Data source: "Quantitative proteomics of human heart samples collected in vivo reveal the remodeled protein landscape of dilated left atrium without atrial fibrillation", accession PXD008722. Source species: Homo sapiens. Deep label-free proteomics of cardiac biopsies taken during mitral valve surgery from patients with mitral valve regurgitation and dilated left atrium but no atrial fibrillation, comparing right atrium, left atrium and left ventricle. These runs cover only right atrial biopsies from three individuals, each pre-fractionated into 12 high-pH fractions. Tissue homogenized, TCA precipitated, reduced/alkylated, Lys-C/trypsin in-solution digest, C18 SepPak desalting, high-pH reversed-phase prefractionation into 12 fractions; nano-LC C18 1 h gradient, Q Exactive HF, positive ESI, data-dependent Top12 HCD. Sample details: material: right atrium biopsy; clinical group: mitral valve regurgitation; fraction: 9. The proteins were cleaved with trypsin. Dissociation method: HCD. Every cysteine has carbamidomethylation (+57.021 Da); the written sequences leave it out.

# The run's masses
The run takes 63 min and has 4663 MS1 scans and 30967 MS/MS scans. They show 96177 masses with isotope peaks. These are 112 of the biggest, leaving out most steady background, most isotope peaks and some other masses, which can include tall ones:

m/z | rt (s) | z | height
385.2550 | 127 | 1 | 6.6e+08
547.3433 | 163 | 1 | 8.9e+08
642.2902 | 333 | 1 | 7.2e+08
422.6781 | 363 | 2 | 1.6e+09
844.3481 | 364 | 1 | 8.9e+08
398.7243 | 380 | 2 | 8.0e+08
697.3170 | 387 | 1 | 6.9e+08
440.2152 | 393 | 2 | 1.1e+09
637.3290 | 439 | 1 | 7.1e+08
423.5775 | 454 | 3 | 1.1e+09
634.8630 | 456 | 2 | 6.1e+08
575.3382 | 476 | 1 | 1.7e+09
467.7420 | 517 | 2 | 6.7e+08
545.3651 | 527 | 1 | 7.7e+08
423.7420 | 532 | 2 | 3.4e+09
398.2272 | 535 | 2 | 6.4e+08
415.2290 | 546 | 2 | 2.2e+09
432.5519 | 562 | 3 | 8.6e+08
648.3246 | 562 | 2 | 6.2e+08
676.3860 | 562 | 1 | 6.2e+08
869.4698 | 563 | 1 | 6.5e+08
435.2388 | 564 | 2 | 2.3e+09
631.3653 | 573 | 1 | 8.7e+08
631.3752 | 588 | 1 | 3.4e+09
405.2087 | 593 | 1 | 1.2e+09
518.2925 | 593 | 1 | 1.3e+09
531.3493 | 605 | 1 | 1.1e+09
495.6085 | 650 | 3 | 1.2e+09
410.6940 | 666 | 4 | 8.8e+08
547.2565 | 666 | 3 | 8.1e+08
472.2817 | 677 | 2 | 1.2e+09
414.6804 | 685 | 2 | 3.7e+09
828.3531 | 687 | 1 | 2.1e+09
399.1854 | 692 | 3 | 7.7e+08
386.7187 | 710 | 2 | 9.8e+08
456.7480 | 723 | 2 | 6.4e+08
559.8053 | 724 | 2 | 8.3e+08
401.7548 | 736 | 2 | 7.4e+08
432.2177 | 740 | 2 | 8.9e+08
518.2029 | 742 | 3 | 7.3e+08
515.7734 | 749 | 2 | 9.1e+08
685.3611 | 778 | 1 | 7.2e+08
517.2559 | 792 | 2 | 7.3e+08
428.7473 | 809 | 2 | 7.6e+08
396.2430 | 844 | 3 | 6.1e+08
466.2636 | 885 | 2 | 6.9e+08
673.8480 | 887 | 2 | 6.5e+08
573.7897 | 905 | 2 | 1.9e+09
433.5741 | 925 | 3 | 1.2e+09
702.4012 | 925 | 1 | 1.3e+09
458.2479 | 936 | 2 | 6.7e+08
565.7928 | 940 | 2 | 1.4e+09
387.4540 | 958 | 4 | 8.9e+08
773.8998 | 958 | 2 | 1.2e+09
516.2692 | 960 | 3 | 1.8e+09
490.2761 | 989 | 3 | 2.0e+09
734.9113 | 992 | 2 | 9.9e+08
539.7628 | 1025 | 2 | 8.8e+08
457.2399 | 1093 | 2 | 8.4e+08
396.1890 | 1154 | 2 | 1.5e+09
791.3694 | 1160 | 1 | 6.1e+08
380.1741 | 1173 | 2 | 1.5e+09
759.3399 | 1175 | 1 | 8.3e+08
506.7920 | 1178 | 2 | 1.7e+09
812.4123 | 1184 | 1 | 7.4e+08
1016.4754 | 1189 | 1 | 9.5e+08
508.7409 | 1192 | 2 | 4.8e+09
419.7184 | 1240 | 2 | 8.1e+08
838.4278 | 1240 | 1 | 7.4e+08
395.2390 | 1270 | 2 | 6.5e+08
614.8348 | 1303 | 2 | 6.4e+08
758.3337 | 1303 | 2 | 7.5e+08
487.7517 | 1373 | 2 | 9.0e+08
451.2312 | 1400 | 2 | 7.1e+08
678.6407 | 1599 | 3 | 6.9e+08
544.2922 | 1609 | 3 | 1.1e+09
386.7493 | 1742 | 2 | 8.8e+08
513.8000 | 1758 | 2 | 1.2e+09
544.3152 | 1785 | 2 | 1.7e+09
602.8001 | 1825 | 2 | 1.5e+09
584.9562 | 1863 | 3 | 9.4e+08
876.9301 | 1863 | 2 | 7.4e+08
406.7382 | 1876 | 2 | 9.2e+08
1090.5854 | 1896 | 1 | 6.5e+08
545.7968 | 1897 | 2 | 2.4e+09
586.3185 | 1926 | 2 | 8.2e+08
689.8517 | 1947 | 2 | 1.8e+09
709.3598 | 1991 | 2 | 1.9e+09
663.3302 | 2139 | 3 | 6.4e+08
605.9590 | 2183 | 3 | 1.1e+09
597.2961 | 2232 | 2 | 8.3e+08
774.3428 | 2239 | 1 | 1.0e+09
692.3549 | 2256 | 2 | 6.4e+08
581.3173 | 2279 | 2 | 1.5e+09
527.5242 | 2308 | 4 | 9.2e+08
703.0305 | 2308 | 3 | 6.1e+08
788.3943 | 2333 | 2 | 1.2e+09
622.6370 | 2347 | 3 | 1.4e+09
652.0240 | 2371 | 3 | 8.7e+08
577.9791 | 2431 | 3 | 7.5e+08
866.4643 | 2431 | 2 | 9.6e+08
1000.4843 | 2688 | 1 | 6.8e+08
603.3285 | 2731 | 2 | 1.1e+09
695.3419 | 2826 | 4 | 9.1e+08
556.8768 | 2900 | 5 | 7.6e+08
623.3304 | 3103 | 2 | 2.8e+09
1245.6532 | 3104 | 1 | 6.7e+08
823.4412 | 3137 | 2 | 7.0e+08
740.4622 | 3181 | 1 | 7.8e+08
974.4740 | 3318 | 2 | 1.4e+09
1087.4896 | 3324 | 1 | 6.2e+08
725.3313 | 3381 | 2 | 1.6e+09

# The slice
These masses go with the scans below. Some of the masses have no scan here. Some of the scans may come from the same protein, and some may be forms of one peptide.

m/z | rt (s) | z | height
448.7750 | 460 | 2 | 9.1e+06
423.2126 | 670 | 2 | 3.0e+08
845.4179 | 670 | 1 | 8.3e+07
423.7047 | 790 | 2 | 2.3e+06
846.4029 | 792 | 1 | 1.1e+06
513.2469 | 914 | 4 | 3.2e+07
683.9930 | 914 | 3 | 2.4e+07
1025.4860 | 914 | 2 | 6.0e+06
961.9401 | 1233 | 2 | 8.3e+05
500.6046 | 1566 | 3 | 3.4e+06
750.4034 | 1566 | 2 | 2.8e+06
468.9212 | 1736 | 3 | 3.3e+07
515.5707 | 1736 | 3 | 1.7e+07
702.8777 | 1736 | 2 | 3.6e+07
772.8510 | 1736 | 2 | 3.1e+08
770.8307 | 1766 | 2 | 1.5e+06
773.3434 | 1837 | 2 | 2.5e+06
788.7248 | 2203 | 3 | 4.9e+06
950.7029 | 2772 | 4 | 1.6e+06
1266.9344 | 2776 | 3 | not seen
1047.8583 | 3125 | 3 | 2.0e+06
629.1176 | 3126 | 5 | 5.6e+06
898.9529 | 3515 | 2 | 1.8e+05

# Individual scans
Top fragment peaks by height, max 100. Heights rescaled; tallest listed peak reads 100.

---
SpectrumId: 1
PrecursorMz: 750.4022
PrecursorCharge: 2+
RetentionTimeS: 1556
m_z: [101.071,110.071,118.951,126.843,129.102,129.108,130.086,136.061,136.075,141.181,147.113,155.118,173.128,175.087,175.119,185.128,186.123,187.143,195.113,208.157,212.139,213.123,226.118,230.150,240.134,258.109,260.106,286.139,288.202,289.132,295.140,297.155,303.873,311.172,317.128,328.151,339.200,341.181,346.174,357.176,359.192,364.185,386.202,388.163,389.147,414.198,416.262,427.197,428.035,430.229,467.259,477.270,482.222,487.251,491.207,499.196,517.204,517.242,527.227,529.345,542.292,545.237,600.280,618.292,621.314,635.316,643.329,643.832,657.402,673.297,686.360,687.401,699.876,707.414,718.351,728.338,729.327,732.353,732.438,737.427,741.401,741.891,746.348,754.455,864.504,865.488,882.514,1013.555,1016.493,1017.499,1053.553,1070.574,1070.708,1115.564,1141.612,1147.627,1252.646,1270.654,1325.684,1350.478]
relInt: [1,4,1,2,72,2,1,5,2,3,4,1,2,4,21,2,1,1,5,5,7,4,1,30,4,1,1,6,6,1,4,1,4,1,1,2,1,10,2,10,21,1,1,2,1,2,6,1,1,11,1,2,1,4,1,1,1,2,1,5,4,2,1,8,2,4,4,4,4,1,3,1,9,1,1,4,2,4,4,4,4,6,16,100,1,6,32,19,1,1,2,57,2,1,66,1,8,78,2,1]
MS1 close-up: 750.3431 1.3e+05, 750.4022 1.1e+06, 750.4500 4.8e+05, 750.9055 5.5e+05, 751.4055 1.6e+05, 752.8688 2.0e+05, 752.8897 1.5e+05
Assignments: 101.071 [immonium Q], 175.119 [y1], 212.139 [b2-18], 213.123 [b2-17], 226.118 [internal QP], 230.150 [b2], 258.109 [internal EAG], 260.106 [internal MQ], 288.202 [y2], 317.128 [internal GMQ], 339.200 [internal PQL], 341.181 [b3-18], 359.192 [b3], 386.202 [internal KEAG], 388.163 [internal AGMQ], 389.147 [internal EAGM], 416.262 [y3], 430.229 [b4], 467.259 [internal QPQL], 487.251 [b5], 529.345 [y4], 600.280 [b6-18], 618.292 [b6], 657.402 [y5], 699.876 [y12^2+], 718.351 [a7], 728.338 [b7-18], 729.327 [b7-17], 737.427 [y6-17], 741.401 [precursor-18^2+], 741.891 [precursor-17^2+], 746.348 [b7], 754.455 [y6], 865.488 [y7-17], 882.514 [y7], 1013.555 [y8], 1053.553 [y9-17], 1070.574 [y9], 1141.612 [y10], 1252.646 [y11-18], 1270.654 [y11], 1325.684 [b12]
Match: TKEAGMQPQLQIR
Estimated probability: 99%
Runners-up: none found
From: Hypoxia up-regulated protein 1 (HYOU1, Q9Y4L1)

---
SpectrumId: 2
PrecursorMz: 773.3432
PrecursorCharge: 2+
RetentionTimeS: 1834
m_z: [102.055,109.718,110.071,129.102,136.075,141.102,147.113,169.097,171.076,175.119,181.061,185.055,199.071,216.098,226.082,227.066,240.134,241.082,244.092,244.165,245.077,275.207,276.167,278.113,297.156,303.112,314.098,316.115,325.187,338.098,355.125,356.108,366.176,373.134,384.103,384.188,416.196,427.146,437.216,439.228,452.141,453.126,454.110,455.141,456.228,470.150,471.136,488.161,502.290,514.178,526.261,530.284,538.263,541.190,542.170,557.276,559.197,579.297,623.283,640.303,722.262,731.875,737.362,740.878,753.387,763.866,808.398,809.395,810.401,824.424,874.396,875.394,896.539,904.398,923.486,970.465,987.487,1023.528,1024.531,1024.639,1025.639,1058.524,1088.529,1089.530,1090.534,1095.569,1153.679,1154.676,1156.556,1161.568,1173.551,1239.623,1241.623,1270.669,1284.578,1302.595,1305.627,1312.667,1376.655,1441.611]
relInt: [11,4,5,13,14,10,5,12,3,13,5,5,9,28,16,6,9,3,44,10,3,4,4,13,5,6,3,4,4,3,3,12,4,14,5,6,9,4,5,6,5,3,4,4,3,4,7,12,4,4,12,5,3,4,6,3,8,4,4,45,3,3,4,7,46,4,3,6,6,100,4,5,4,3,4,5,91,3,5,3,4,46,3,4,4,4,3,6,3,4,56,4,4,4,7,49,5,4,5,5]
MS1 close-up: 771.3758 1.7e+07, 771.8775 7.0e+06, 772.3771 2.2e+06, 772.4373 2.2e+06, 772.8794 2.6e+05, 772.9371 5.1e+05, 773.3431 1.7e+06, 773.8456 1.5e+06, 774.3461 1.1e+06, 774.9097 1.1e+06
Assignments: 102.055 [immonium E], 136.075 [immonium Y], 175.119 [y1], 216.098 [a2], 226.082 [b2-18], 227.066 [b2-17], 244.092 [b2], 245.077 [internal Q(+0.98)D], 276.167 [y2], 316.115 [internal Q(+0.98)DA], 355.125 [b3-18], 356.108 [b3-17], 373.134 [b3], 439.228 [y3], 470.150 [b4-18], 471.136 [b4-17], 488.161 [b4], 526.261 [y4], 541.190 [b5-18], 542.170 [b5-17], 559.197 [b5], 623.283 [y5-17], 640.303 [y5], 722.262 [b6], 753.387 [y6], 824.424 [y7], 970.465 [y8-17], 987.487 [y8], 1058.524 [y9], 1173.551 [y10], 1284.578 [y11-18], 1302.595 [y11]
Match: NEQ(+0.98)DAYAINSYTR
Estimated probability: 99%
Runners-up: none found
From: Acetyl-CoA acetyltransferase, mitochondrial (ACAT1, P24752)

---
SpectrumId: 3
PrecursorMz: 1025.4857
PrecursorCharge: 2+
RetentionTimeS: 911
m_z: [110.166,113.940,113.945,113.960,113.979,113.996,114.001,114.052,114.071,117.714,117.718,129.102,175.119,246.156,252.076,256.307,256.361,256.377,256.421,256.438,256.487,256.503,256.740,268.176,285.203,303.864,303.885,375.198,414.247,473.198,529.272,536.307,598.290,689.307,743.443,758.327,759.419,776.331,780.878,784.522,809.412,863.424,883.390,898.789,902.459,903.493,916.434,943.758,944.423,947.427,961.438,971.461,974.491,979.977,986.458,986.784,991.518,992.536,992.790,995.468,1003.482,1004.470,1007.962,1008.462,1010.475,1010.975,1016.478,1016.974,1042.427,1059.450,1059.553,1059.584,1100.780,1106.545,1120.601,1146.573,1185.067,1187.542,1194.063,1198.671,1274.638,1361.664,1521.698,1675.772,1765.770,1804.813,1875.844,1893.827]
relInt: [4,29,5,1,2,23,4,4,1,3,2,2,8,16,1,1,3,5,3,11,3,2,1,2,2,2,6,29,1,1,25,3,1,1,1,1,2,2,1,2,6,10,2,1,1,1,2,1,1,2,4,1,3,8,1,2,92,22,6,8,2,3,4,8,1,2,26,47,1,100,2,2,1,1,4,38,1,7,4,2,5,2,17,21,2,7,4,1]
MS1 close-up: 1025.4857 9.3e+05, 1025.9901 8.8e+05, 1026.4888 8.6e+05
Assignments: 175.119 [y1], 246.156 [y2], 268.176 [b2-17], 285.203 [b2], 375.198 [y3], 414.247 [b3], 473.198 [y4-17], 529.272 [b4], 689.307 [b5], 758.327 [b6-18], 776.331 [b6], 780.878 [b13^2+], 863.424 [y7], 883.390 [y15^2+], 916.434 [a8], 944.423 [b8], 961.438 [y16^2+], 974.491 [y8-17], 991.518 [y8], 1016.478 [precursor-18^2+], 1016.974 [precursor-17^2+], 1042.427 [b9-17], 1059.450 [b9], 1106.545 [y9], 1187.542 [b10], 1274.638 [y11], 1361.664 [y12], 1521.698 [y13], 1675.772 [b14], 1765.770 [y15], 1804.813 [b15], 1875.844 [b16]
Match: KREDCSPADKPYIDEAR
Estimated probability: 99%
Runners-up: none found
From: Carboxymethylenebutenolidase homolog (CMBL, Q96DG6)

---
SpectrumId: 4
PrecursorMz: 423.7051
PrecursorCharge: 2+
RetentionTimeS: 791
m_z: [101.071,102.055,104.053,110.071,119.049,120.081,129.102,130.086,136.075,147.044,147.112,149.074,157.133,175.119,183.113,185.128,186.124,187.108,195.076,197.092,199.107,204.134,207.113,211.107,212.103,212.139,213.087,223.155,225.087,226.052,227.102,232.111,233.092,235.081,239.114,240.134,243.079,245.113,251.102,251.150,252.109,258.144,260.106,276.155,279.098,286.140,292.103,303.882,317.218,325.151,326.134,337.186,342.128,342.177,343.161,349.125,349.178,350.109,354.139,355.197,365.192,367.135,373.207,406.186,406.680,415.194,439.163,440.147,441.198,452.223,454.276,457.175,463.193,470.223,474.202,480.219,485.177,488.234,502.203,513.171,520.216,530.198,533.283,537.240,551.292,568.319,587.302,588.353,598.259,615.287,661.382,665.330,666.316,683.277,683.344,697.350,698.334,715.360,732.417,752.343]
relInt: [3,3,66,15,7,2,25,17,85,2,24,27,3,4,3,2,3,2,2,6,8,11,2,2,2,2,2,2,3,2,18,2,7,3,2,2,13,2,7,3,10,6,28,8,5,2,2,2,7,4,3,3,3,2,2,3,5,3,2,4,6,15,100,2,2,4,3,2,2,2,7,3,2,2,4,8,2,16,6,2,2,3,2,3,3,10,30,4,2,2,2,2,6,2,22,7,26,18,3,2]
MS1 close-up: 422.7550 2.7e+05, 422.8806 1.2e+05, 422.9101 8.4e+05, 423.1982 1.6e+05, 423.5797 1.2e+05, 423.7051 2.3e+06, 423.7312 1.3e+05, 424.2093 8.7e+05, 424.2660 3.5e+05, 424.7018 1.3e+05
Assignments: 101.071 [immonium Q], 104.053 [immonium M], 129.102 [y1-18], 130.086 [y1-17], 147.112 [y1], 199.107 [internal PQ(+0.98)-28], 213.087 [internal DP], 227.102 [internal PQ(+0.98)], 232.111 [a2], 243.079 [b2-17], 258.144 [y2-18], 260.106 [b2], 276.155 [y2], 342.128 [internal DPQ(+0.98)], 343.161 [internal QVD], 349.178 [y6-18^2+], 355.197 [y3-18], 373.207 [y3], 415.194 [precursor-17^2+], 441.198 [internal VDPQ(+0.98)], 457.175 [b4-17], 470.223 [y4-18], 474.202 [b4], 488.234 [y4], 587.302 [y5], 697.350 [y6-18], 698.334 [y6-17], 715.360 [y6]
Match: MQVDPQ(+0.98)K
Estimated probability: 99%
Runners-up: none found
From: Solute carrier family 25 member 3 (SLC25A3, Q00325)

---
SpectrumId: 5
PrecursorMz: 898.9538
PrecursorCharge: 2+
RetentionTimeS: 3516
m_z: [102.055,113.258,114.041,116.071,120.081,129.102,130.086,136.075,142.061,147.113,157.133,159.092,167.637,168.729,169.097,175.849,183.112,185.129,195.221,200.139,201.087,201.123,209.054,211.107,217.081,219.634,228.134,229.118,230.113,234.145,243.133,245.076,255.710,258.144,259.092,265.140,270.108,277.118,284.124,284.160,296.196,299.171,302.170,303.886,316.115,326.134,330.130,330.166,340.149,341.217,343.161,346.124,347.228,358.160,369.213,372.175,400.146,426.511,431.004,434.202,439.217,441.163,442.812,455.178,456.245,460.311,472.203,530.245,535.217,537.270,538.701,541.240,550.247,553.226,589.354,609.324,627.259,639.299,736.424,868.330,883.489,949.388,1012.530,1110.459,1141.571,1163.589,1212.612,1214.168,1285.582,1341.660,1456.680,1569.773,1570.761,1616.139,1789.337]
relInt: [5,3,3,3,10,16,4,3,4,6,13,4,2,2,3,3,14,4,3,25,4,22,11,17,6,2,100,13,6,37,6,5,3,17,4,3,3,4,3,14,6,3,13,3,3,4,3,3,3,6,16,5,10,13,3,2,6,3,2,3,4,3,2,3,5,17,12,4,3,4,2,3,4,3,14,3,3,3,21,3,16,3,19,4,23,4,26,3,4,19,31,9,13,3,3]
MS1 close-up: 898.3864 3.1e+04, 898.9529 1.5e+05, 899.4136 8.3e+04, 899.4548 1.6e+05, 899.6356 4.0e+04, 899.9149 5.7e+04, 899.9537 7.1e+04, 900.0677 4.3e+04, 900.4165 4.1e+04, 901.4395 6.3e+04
Assignments: 102.055 [immonium E], 120.081 [immonium F], 129.102 [y1-18], 130.086 [y1-17], 147.113 [y1], 183.112 [internal IS-18], 200.139 [a2], 201.087 [internal EA], 201.123 [internal IS], 211.107 [b2-17], 217.081 [internal DE-28], 228.134 [b2], 229.118 [internal LD], 234.145 [y2], 243.133 [internal EL], 245.076 [internal DE], 259.092 [internal EE], 277.118 [internal EF], 316.115 [internal DEA], 330.130 [internal EAE], 340.149 [internal LDE-18], 341.217 [b3], 343.161 [internal NLD], 347.228 [y3], 358.160 [internal LDE], 439.217 [b4-17], 456.245 [b4], 460.311 [y4], 472.203 [internal NLDE], 537.270 [internal FFEL], 553.226 [internal EEFF], 589.354 [y5], 639.299 [b6-17], 736.424 [y6], 883.489 [y7], 1012.530 [y8], 1141.571 [y9], 1212.612 [y10], 1341.660 [y11], 1456.680 [y12], 1569.773 [y13]
Match: INLDEAEEFFELISK
Estimated probability: 99%
Runners-up: none found
From: Regulator of G-protein signaling 12 (RGS12, O14924)

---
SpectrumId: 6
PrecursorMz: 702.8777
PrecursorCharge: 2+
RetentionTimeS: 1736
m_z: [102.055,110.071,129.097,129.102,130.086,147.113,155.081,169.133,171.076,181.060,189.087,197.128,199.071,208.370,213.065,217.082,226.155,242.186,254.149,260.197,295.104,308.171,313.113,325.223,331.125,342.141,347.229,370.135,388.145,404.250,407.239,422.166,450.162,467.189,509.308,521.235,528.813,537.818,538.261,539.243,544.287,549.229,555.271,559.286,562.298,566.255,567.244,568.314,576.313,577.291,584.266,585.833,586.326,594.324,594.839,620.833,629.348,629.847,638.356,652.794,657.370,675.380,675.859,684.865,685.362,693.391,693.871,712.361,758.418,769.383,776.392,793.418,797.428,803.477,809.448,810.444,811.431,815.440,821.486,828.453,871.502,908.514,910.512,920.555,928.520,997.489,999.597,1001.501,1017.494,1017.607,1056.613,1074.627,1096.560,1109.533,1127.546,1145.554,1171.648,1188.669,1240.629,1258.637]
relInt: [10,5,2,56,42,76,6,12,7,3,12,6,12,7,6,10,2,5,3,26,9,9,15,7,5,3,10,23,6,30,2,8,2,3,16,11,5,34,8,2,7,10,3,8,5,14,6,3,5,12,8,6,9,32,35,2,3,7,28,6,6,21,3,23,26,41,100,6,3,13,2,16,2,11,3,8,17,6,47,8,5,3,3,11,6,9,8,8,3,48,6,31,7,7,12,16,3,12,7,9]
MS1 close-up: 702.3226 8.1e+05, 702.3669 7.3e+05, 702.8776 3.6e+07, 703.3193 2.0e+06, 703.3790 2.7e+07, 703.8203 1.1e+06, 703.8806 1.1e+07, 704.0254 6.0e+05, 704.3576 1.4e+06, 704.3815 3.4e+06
Assignments: 102.055 [a1], 129.102 [y1-18], 130.086 [y1-17], 147.113 [y1], 155.081 [internal GP], 169.133 [internal PV-28], 189.087 [a2], 197.128 [internal PV], 199.071 [b2-18], 217.082 [b2], 242.186 [y2-18], 254.149 [internal GPV], 260.197 [y2], 313.113 [b3-18], 325.223 [internal PVK], 331.125 [b3], 347.229 [y3], 370.135 [b4-18], 388.145 [b4], 404.250 [y4], 467.189 [b5-18], 509.308 [y9^2+], 528.813 [y10-18^2+], 537.818 [y10^2+], 566.255 [b6-18], 567.244 [b6-17], 576.313 [y5-18], 584.266 [b6], 585.833 [y11-18^2+], 586.326 [y11-17^2+], 594.324 [y5], 594.839 [y11^2+], 629.348 [y12-18^2+], 629.847 [y12-17^2+], 638.356 [y12^2+], 675.380 [y6-18], 693.391 [y6], 693.871 [precursor-18^2+], 712.361 [b7], 793.418 [b8-18], 803.477 [y7-18], 811.431 [b8], 821.486 [y7], 920.555 [y8], 999.597 [y9-18], 1001.501 [b9], 1017.607 [y9], 1056.613 [y10-18], 1074.627 [y10], 1127.546 [b11-18], 1145.554 [b11], 1171.648 [y11-17], 1188.669 [y11], 1240.629 [b12-18], 1258.637 [b12]
Match: ESNGPVKVW(+3.99)GSIK
Estimated probability: 90%
Runners-up: none found
From: Superoxide dismutase [Cu-Zn] (SOD1, P00441)

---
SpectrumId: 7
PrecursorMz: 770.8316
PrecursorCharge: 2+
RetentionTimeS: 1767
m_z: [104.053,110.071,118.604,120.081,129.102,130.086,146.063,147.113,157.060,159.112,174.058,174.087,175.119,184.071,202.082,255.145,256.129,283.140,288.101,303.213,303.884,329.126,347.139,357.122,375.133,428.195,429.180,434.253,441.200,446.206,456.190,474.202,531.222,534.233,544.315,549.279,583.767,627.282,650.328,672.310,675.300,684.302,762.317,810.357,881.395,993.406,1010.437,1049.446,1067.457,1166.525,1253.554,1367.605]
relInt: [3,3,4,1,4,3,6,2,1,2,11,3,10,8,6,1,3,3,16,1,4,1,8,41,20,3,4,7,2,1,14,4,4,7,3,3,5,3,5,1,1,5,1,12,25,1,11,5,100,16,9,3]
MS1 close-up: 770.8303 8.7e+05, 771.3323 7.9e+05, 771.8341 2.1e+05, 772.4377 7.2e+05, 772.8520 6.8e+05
Assignments: 104.053 [immonium M], 146.063 [a1], 174.058 [b1], 174.087 [internal NS-28], 175.119 [y1], 184.071 [internal NS-18], 202.082 [internal NS], 288.101 [b2], 303.213 [y2], 347.139 [a3], 357.122 [b3-18], 375.133 [b3], 434.253 [y3], 441.200 [y7^2+], 446.206 [a4], 456.190 [b4-18], 474.202 [b4], 531.222 [b5], 534.233 [y9^2+], 549.279 [y4], 583.767 [y10^2+], 627.282 [y11^2+], 650.328 [y5], 675.300 [y12-18^2+], 684.302 [y12^2+], 762.317 [precursor-17^2+], 810.357 [y6], 881.395 [y7], 993.406 [y8-17], 1010.437 [y8], 1049.446 [y9-18], 1067.457 [y9], 1166.525 [y10], 1253.554 [y11], 1367.605 [y12]
Match: (+42.01)-MNSVGEACTDMKR
Estimated probability: 99%
Runners-up: none found
From: TP53-regulated inhibitor of apoptosis 1 (TRIAP1, O43715)

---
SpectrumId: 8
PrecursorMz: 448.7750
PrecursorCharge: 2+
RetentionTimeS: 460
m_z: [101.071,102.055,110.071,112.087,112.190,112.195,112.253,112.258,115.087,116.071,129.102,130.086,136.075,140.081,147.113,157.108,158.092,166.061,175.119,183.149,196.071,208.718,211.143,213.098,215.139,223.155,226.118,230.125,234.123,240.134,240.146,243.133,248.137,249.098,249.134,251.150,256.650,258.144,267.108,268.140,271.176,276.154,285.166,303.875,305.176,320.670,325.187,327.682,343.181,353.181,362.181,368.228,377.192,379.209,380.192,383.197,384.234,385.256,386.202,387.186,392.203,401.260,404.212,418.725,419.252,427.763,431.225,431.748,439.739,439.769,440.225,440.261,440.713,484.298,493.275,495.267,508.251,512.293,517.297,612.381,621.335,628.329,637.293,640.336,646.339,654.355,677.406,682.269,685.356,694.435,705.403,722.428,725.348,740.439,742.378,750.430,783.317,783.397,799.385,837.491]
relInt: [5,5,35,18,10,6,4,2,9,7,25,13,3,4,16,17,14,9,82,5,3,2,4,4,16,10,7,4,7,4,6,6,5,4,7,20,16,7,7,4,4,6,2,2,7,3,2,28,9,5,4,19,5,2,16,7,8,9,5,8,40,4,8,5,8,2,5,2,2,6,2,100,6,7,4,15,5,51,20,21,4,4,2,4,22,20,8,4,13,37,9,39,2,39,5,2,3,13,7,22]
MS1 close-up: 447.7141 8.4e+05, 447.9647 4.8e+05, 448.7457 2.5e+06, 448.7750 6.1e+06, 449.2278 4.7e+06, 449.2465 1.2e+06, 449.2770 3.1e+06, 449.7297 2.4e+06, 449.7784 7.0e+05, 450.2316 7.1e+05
Assignments: 101.071 [immonium Q], 112.087 [immonium R-17], 157.108 [y1-18], 158.092 [y1-17], 175.119 [y1], 248.137 [b4-17^2+], 256.650 [b4^2+], 268.140 [b2-17], 271.176 [y2-17], 285.166 [b2], 305.176 [b5^2+], 325.187 [internal VQP], 368.228 [y3-17], 384.234 [b3], 385.256 [y3], 439.769 [precursor-18^2+], 440.261 [precursor-17^2+], 484.298 [a4], 495.267 [b4-17], 512.293 [b4], 612.381 [y5], 694.435 [a6], 705.403 [b6-17], 722.428 [b6], 740.439 [y6]
Match: RQVQPLR
Estimated probability: 99%
Runners-up: none found
From: Coiled-coil domain-containing protein 127 (CCDC127, Q96BQ5)

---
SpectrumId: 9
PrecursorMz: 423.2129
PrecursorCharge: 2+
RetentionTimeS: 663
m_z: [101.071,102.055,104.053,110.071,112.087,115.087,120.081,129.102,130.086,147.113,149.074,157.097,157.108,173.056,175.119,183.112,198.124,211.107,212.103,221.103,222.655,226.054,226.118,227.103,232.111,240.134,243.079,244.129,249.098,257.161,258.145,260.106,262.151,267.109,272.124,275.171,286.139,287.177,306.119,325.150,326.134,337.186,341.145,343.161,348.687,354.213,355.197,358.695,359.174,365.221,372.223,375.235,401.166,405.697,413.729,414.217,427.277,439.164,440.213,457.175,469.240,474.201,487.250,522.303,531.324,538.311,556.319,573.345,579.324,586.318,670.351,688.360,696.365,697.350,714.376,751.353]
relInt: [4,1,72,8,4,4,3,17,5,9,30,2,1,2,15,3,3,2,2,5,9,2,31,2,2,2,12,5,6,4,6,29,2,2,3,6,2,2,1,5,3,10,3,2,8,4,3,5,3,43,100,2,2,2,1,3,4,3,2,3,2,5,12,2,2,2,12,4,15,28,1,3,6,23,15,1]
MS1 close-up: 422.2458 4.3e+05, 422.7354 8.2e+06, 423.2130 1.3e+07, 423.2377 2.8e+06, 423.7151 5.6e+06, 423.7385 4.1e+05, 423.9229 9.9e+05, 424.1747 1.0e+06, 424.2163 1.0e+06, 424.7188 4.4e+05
Compared with scan 4, this peptide measures about 0.98 Da lighter. Shared peaks include that scan's b2, b4 and y1. Moved by the same mass: scan 4's y2 to 275.171, y3 to 372.223, y4 to 487.250, y5 to 586.318, y6 to 714.376.
Assignments: 101.071 [immonium Q], 104.053 [immonium M], 129.102 [y1-18], 130.086 [y1-17], 147.113 [y1], 198.124 [internal PQ-28], 226.118 [internal PQ], 232.111 [a2], 243.079 [b2-17], 244.129 [y4^2+], 257.161 [y2-18], 258.145 [y2-17], 260.106 [b2], 275.171 [y2], 341.145 [internal DPQ], 343.161 [internal QVD], 348.687 [y6-18^2+], 354.213 [y3-18], 355.197 [y3-17], 359.174 [b3], 372.223 [y3], 440.213 [internal QVDP], 457.175 [b4-17], 469.240 [y4-18], 474.201 [b4], 487.250 [y4], 586.318 [y5], 696.365 [y6-18], 697.350 [y6-17], 714.376 [y6]
Match: MQVDPQK
Estimated probability: 99%
Runners-up: none found
From: Solute carrier family 25 member 3 (SLC25A3, Q00325)

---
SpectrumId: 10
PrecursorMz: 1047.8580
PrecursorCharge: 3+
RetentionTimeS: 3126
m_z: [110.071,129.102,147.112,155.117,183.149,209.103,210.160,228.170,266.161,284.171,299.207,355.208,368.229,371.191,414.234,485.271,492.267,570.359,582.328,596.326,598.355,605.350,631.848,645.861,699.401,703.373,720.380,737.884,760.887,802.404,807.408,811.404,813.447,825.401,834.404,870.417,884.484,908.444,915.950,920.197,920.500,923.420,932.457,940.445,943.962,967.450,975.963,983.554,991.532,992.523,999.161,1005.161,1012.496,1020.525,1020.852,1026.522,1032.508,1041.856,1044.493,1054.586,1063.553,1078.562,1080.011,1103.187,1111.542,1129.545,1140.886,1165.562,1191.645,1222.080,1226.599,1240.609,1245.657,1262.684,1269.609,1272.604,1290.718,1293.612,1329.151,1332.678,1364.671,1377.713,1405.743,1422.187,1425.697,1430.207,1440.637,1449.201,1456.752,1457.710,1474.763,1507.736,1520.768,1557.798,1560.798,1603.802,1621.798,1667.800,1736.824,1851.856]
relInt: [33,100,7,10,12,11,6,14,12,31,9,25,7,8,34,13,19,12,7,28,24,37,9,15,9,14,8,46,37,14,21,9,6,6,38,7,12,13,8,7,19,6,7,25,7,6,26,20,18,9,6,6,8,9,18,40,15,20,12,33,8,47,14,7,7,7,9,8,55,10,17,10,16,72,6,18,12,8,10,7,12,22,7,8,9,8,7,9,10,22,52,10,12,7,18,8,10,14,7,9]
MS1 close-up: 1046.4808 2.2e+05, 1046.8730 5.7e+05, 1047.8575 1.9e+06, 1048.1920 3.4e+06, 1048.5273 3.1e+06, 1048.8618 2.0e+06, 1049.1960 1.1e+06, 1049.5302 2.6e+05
Assignments: 110.071 [immonium H], 129.102 [y1-18], 147.112 [y1], 209.103 [internal AH], 210.160 [b2-18], 228.170 [b2], 266.161 [y2-18], 284.171 [y2], 299.207 [b3], 355.208 [y3], 371.191 [internal ADAL], 414.234 [b4], 485.271 [b5], 492.267 [y4], 570.359 [a6], 596.326 [b12^2+], 598.355 [b6], 605.350 [y5], 631.848 [y12^2+], 645.861 [b13^2+], 699.401 [b7], 703.373 [b14^2+], 720.380 [y6], 737.884 [y14^2+], 760.887 [b15^2+], 802.404 [y15-18^2+], 807.408 [y7], 811.404 [y15^2+], 813.447 [b8], 825.401 [b16-18^2+], 834.404 [b16^2+], 884.484 [b9], 920.500 [y8], 940.445 [b18^2+], 967.450 [b19-17^2+], 975.963 [b19^2+], 983.554 [b10], 991.532 [y9], 1005.161 [y29^3+], 1012.496 [y19-64^2+], 1026.522 [precursor-64^3+], 1032.508 [b20^2+], 1041.856 [precursor-18^3+], 1044.493 [y19^2+], 1054.586 [b11], 1078.562 [y10], 1080.011 [y20^2+], 1111.542 [b22^2+], 1129.545 [y21^2+], 1191.645 [b12], 1222.080 [y23^2+], 1240.609 [y24-64^2+], 1245.657 [y12-17], 1262.684 [y12], 1272.604 [y24^2+], 1290.718 [b13], 1329.151 [y25^2+], 1332.678 [y26-64^2+], 1364.671 [y26^2+], 1377.713 [y13], 1405.743 [b14], 1422.187 [y27^2+], 1425.697 [y28-64^2+], 1449.201 [y28-17^2+], 1456.752 [y14-18], 1457.710 [y28^2+], 1474.763 [y14], 1520.768 [b15], 1557.798 [y15-64], 1603.802 [b16-64], 1621.798 [y15], 1667.800 [b16], 1736.824 [y16], 1851.856 [y17]
Match: KVADALTNAVAHVDDM(+15.99)PN(+0.98)ALSALSDLHAHK
Estimated probability: 99%
Runners-up: none found
From: Hemoglobin subunit alpha (HBA1, P69905) (or a close relative)

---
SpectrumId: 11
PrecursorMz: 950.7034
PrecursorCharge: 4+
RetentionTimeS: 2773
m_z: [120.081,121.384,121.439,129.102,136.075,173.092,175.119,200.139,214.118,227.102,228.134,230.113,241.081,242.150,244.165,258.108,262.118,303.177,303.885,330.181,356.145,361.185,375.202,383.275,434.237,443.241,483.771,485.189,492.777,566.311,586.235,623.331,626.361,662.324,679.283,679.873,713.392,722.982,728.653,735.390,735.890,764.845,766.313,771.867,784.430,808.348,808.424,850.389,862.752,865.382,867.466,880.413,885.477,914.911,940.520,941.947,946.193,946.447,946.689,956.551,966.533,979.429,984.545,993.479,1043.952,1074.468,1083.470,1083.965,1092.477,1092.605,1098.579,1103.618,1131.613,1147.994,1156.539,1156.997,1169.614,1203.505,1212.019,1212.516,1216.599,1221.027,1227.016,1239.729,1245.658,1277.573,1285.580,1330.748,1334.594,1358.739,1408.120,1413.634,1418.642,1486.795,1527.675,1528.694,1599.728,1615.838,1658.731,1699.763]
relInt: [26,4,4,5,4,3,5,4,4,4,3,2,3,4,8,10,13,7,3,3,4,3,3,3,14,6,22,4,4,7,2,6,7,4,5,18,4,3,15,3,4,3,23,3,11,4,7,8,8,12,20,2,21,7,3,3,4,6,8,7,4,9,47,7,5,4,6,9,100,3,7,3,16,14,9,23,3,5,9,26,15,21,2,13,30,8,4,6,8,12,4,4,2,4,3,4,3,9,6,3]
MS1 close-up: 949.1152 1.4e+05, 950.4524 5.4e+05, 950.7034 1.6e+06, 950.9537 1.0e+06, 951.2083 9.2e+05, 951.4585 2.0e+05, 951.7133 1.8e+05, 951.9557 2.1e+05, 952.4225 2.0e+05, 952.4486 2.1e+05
Assignments: 120.081 [immonium F], 136.075 [immonium Y], 173.092 [internal AT], 175.119 [y1], 200.139 [internal NI-28], 227.102 [internal EP], 228.134 [internal NI], 230.113 [internal QE-28], 242.150 [internal IQ], 258.108 [internal QE], 262.118 [internal FN], 303.177 [y2], 356.145 [internal EPE], 361.185 [internal VFN], 375.202 [internal FNI], 383.275 [b3], 434.237 [b9-18^2+], 443.241 [b9^2+], 483.771 [b10-18^2+], 485.189 [internal EPEE], 492.777 [b10^2+], 566.311 [b11^2+], 586.235 [internal PEEET], 623.331 [b12^2+], 626.361 [b6], 679.283 [y5], 679.873 [b13^2+], 713.392 [b7], 728.653 [y18^3+], 735.390 [b14-17^2+], 735.890 [b14-17^2+ M+1], 766.313 [y6], 784.430 [b8], 808.424 [b15^2+], 850.389 [y14^2+], 865.382 [y7], 867.466 [b9-18], 885.477 [b9], 914.911 [y15^2+], 946.193 [precursor-17^4+], 946.447 [precursor-17^4+ M+1], 946.689 [precursor-17^4+ M+2], 956.551 [a10], 966.533 [b10-18], 979.429 [y16^2+], 984.545 [b10], 993.479 [y8], 1043.952 [y17^2+], 1083.470 [y18-18^2+], 1083.965 [y18-17^2+], 1092.477 [y18^2+], 1103.618 [a11], 1131.613 [b11], 1147.994 [y19-18^2+], 1156.539 [y9], 1156.997 [y19^2+], 1212.019 [y20-18^2+], 1212.516 [y20-17^2+], 1221.027 [y20^2+], 1245.658 [b12], 1277.573 [y21^2+], 1285.580 [y10], 1330.748 [a13], 1334.594 [y22^2+], 1358.739 [b13], 1408.120 [y23^2+], 1413.634 [y11], 1486.795 [b14], 1527.675 [y12], 1615.838 [b15], 1699.763 [y14]
Match: RLLGADSATVFNIQEPEEETANQEYKVSSCEQR at M+1
Estimated probability: 99%
Runners-up: none found
From: Palladin (PALLD, Q8WX93)

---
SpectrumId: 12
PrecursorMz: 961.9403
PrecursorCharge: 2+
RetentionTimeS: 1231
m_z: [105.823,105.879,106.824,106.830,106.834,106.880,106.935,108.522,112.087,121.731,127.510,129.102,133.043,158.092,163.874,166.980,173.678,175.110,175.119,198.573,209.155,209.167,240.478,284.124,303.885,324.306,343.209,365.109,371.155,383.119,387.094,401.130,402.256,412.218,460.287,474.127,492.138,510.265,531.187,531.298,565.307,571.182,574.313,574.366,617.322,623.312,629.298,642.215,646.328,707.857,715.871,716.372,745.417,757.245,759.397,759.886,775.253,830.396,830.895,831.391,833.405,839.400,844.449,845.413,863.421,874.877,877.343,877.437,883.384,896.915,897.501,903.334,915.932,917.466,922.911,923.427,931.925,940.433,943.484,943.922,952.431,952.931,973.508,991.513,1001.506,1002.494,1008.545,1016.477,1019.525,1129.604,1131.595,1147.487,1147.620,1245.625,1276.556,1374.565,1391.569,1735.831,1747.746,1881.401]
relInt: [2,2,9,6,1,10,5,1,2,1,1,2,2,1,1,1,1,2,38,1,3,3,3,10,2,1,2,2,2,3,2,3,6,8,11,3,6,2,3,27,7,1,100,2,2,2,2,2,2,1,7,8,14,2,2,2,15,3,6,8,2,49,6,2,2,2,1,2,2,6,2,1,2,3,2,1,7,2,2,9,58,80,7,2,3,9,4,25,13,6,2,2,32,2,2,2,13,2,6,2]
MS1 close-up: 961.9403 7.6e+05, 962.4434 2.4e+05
Assignments: 112.087 [immonium R-17], 133.043 [immonium C(cam)], 158.092 [y1-17], 175.119 [y1], 284.124 [internal PAD], 371.155 [internal SPAD], 387.094 [b3-18], 402.256 [y3], 412.218 [internal PADK], 474.127 [b4-18], 492.138 [b4], 510.265 [y8^2+], 531.298 [y4], 565.307 [y9-18^2+], 571.182 [b5-18], 574.313 [y9^2+], 623.312 [y10-17^2+], 629.298 [y5-17], 642.215 [b6-18], 646.328 [y5], 715.871 [y12^2+], 716.372 [y12^2+ M+1], 757.245 [b7-18], 775.253 [b7], 830.396 [y14-18^2+], 830.895 [y14-17^2+], 831.391 [y14-17^2+ M+1], 839.400 [y14^2+], 896.915 [y15^2+], 952.431 [precursor-18^2+], 952.931 [precursor-17^2+], 1001.506 [y8-18], 1002.494 [y8-17], 1019.525 [y8], 1129.604 [y9-18], 1147.620 [y9], 1245.625 [y10-17], 1276.556 [b11], 1391.569 [b12], 1747.746 [b15]
Match: EDCSPADKPYIDEARR at M+1
Estimated probability: 99%
Runners-up: none found
From: Carboxymethylenebutenolidase homolog (CMBL, Q96DG6)

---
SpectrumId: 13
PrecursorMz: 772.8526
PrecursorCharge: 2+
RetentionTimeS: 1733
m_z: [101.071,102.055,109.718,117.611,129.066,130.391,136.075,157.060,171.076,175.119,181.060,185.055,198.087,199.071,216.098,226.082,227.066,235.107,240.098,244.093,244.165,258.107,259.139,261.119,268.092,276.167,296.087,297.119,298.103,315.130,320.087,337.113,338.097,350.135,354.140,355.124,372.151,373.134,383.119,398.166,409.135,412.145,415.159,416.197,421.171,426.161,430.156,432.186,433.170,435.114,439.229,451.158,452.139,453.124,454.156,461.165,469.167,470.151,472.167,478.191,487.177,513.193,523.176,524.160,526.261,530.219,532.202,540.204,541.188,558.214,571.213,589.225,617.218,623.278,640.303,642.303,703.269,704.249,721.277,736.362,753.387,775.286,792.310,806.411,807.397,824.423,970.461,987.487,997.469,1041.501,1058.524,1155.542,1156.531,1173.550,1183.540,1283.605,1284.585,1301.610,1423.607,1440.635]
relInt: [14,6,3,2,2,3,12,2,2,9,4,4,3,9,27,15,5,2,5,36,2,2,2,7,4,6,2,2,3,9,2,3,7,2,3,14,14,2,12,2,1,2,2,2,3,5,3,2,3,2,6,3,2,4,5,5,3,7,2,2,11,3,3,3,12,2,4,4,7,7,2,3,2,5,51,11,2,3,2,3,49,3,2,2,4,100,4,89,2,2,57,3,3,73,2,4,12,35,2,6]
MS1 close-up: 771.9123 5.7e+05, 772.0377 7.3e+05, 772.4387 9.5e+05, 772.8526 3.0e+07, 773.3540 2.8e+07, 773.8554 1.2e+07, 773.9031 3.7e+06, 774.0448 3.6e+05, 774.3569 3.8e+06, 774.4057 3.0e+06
Compared with scan 2, the neutral mass is about 0.98 Da lighter. Shared peaks include scan 2's y3, y4, y5, y6, y7, y8, y9 and y10. Moved by the same mass: that scan's b3 to 372.151, b4 to 487.177, b5 to 558.214, b6 to 721.277, y11 to 1301.610.
Assignments: 101.071 [immonium Q], 102.055 [immonium E], 136.075 [immonium Y], 175.119 [y1], 216.098 [a2], 226.082 [b2-18], 227.066 [b2-17], 235.107 [internal AY], 240.098 [internal EQ-18], 244.093 [b2], 258.107 [internal EQ], 259.139 [y2-17], 276.167 [y2], 315.130 [internal QDA], 350.135 [internal DAY], 354.140 [b3-18], 355.124 [b3-17], 372.151 [b3], 373.134 [internal EQD], 421.171 [internal DAYA], 439.229 [y3], 469.167 [b4-18], 470.151 [b4-17], 478.191 [internal QDAY], 487.177 [b4], 526.261 [y4], 530.219 [a5], 540.204 [b5-18], 541.188 [b5-17], 558.214 [b5], 623.278 [y5-17], 640.303 [y5], 642.303 [y11-18^2+], 703.269 [b6-18], 704.249 [b6-17], 721.277 [b6], 736.362 [y6-17], 753.387 [y6], 775.286 [b7-17], 792.310 [b7], 806.411 [y7-18], 807.397 [y7-17], 824.423 [y7], 970.461 [y8-17], 987.487 [y8], 1041.501 [y9-17], 1058.524 [y9], 1155.542 [y10-18], 1156.531 [y10-17], 1173.550 [y10], 1283.605 [y11-18], 1284.585 [y11-17], 1301.610 [y11]
Match: NEQDAYAINSYTR
Estimated probability: 99%
Runners-up: none found
From: Acetyl-CoA acetyltransferase, mitochondrial (ACAT1, P24752)

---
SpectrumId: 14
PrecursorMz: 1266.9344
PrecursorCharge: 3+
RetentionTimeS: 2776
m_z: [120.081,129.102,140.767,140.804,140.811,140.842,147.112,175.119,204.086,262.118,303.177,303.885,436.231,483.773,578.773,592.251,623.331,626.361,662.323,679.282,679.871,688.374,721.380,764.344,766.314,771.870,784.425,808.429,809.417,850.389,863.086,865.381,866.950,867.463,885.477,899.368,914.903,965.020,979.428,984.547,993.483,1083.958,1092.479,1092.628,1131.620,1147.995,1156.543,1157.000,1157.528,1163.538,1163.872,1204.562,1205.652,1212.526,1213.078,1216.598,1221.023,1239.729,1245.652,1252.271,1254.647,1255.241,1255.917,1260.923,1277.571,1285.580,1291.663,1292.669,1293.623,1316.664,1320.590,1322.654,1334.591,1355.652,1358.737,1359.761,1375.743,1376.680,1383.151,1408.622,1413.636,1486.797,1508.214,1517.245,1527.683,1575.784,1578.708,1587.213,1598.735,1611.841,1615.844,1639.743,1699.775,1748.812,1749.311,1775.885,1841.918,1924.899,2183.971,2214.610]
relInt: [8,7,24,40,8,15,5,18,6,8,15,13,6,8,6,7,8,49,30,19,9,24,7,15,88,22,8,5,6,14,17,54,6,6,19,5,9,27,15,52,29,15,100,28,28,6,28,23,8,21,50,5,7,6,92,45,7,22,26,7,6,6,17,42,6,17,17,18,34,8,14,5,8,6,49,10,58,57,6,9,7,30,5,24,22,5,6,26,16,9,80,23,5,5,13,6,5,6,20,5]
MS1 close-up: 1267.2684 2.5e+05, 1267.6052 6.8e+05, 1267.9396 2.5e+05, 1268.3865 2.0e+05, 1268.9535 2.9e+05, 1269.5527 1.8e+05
Assignments: 120.081 [immonium F], 175.119 [y1], 262.118 [internal FN], 303.177 [y2], 483.773 [b10-18^2+], 578.773 [y9^2+], 592.251 [y4], 623.331 [b12^2+], 626.361 [b6], 679.282 [y5], 679.871 [b13^2+], 764.344 [y12^2+], 766.314 [y6], 784.425 [b8], 808.429 [b15^2+], 850.389 [y14^2+], 865.381 [y7], 867.463 [b9-18], 885.477 [b9], 914.903 [y15^2+], 979.428 [y16^2+], 984.547 [b10], 993.483 [y8], 1083.958 [y18-17^2+], 1092.479 [y18^2+], 1131.620 [b11], 1147.995 [y19-18^2+], 1156.543 [y9], 1157.000 [y19^2+], 1212.526 [y20-17^2+], 1221.023 [y20^2+], 1245.652 [b12], 1260.923 [precursor-18^3+], 1277.571 [y21^2+], 1285.580 [y10], 1334.591 [y22^2+], 1358.737 [b13], 1413.636 [y11], 1486.797 [b14], 1517.245 [b27^2+], 1527.683 [y12], 1578.708 [y27-17^2+], 1587.213 [y27^2+], 1598.735 [y13], 1615.844 [b15], 1699.775 [y14], 1748.812 [b31^2+], 1749.311 [b31^2+ M+1], 1841.918 [b17], 2183.971 [y18]
Match: RLLGADSATVFNIQEPEEETANQEYKVSSCEQR
Estimated probability: 99%
Runners-up: none found
From: Palladin (PALLD, Q8WX93)

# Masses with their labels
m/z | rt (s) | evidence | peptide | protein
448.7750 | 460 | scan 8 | RQVQPLR | CCDC127
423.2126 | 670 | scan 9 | MQVDPQK | SLC25A3
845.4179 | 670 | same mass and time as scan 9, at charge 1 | MQVDPQK | SLC25A3
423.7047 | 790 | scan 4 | MQVDPQ(+0.98)K | SLC25A3
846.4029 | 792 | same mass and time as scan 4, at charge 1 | MQVDPQ(+0.98)K | SLC25A3
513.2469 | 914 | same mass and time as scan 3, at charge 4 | KREDCSPADKPYIDEAR | CMBL
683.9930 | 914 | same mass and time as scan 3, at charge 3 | KREDCSPADKPYIDEAR | CMBL
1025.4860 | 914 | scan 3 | KREDCSPADKPYIDEAR | CMBL
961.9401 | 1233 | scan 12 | EDCSPADKPYIDEARR at M+1 | CMBL
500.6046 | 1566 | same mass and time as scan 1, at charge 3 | TKEAGMQPQLQIR | HYOU1
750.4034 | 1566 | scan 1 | TKEAGMQPQLQIR | HYOU1
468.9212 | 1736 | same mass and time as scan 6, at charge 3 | ESNGPVKVW(+3.99)GSIK | SOD1
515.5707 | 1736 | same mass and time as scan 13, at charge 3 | NEQDAYAINSYTR | ACAT1
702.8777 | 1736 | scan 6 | ESNGPVKVW(+3.99)GSIK | SOD1
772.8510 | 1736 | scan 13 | NEQDAYAINSYTR | ACAT1
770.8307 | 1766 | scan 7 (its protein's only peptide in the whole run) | (+42.01)-MNSVGEACTDMKR | TRIAP1 (rests on one peptide)
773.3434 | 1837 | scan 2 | NEQ(+0.98)DAYAINSYTR | ACAT1
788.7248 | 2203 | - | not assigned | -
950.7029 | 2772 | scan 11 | RLLGADSATVFNIQEPEEETANQEYKVSSCEQR at M+1 | PALLD
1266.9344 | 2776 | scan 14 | RLLGADSATVFNIQEPEEETANQEYKVSSCEQR | PALLD
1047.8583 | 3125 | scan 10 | KVADALTNAVAHVDDM(+15.99)PN(+0.98)ALSALSDLHAHK | HBA1 (or a close relative)
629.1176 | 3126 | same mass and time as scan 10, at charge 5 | KVADALTNAVAHVDDM(+15.99)PN(+0.98)ALSALSDLHAHK | HBA1 (or a close relative)
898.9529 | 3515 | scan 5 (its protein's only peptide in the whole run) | INLDEAEEFFELISK | RGS12 (rests on one peptide)

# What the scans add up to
- Scans 3 and 12: 2 peptides of Carboxymethylenebutenolidase homolog (CMBL, Q96DG6). These scans cover residues 218-235 of its 245 residues.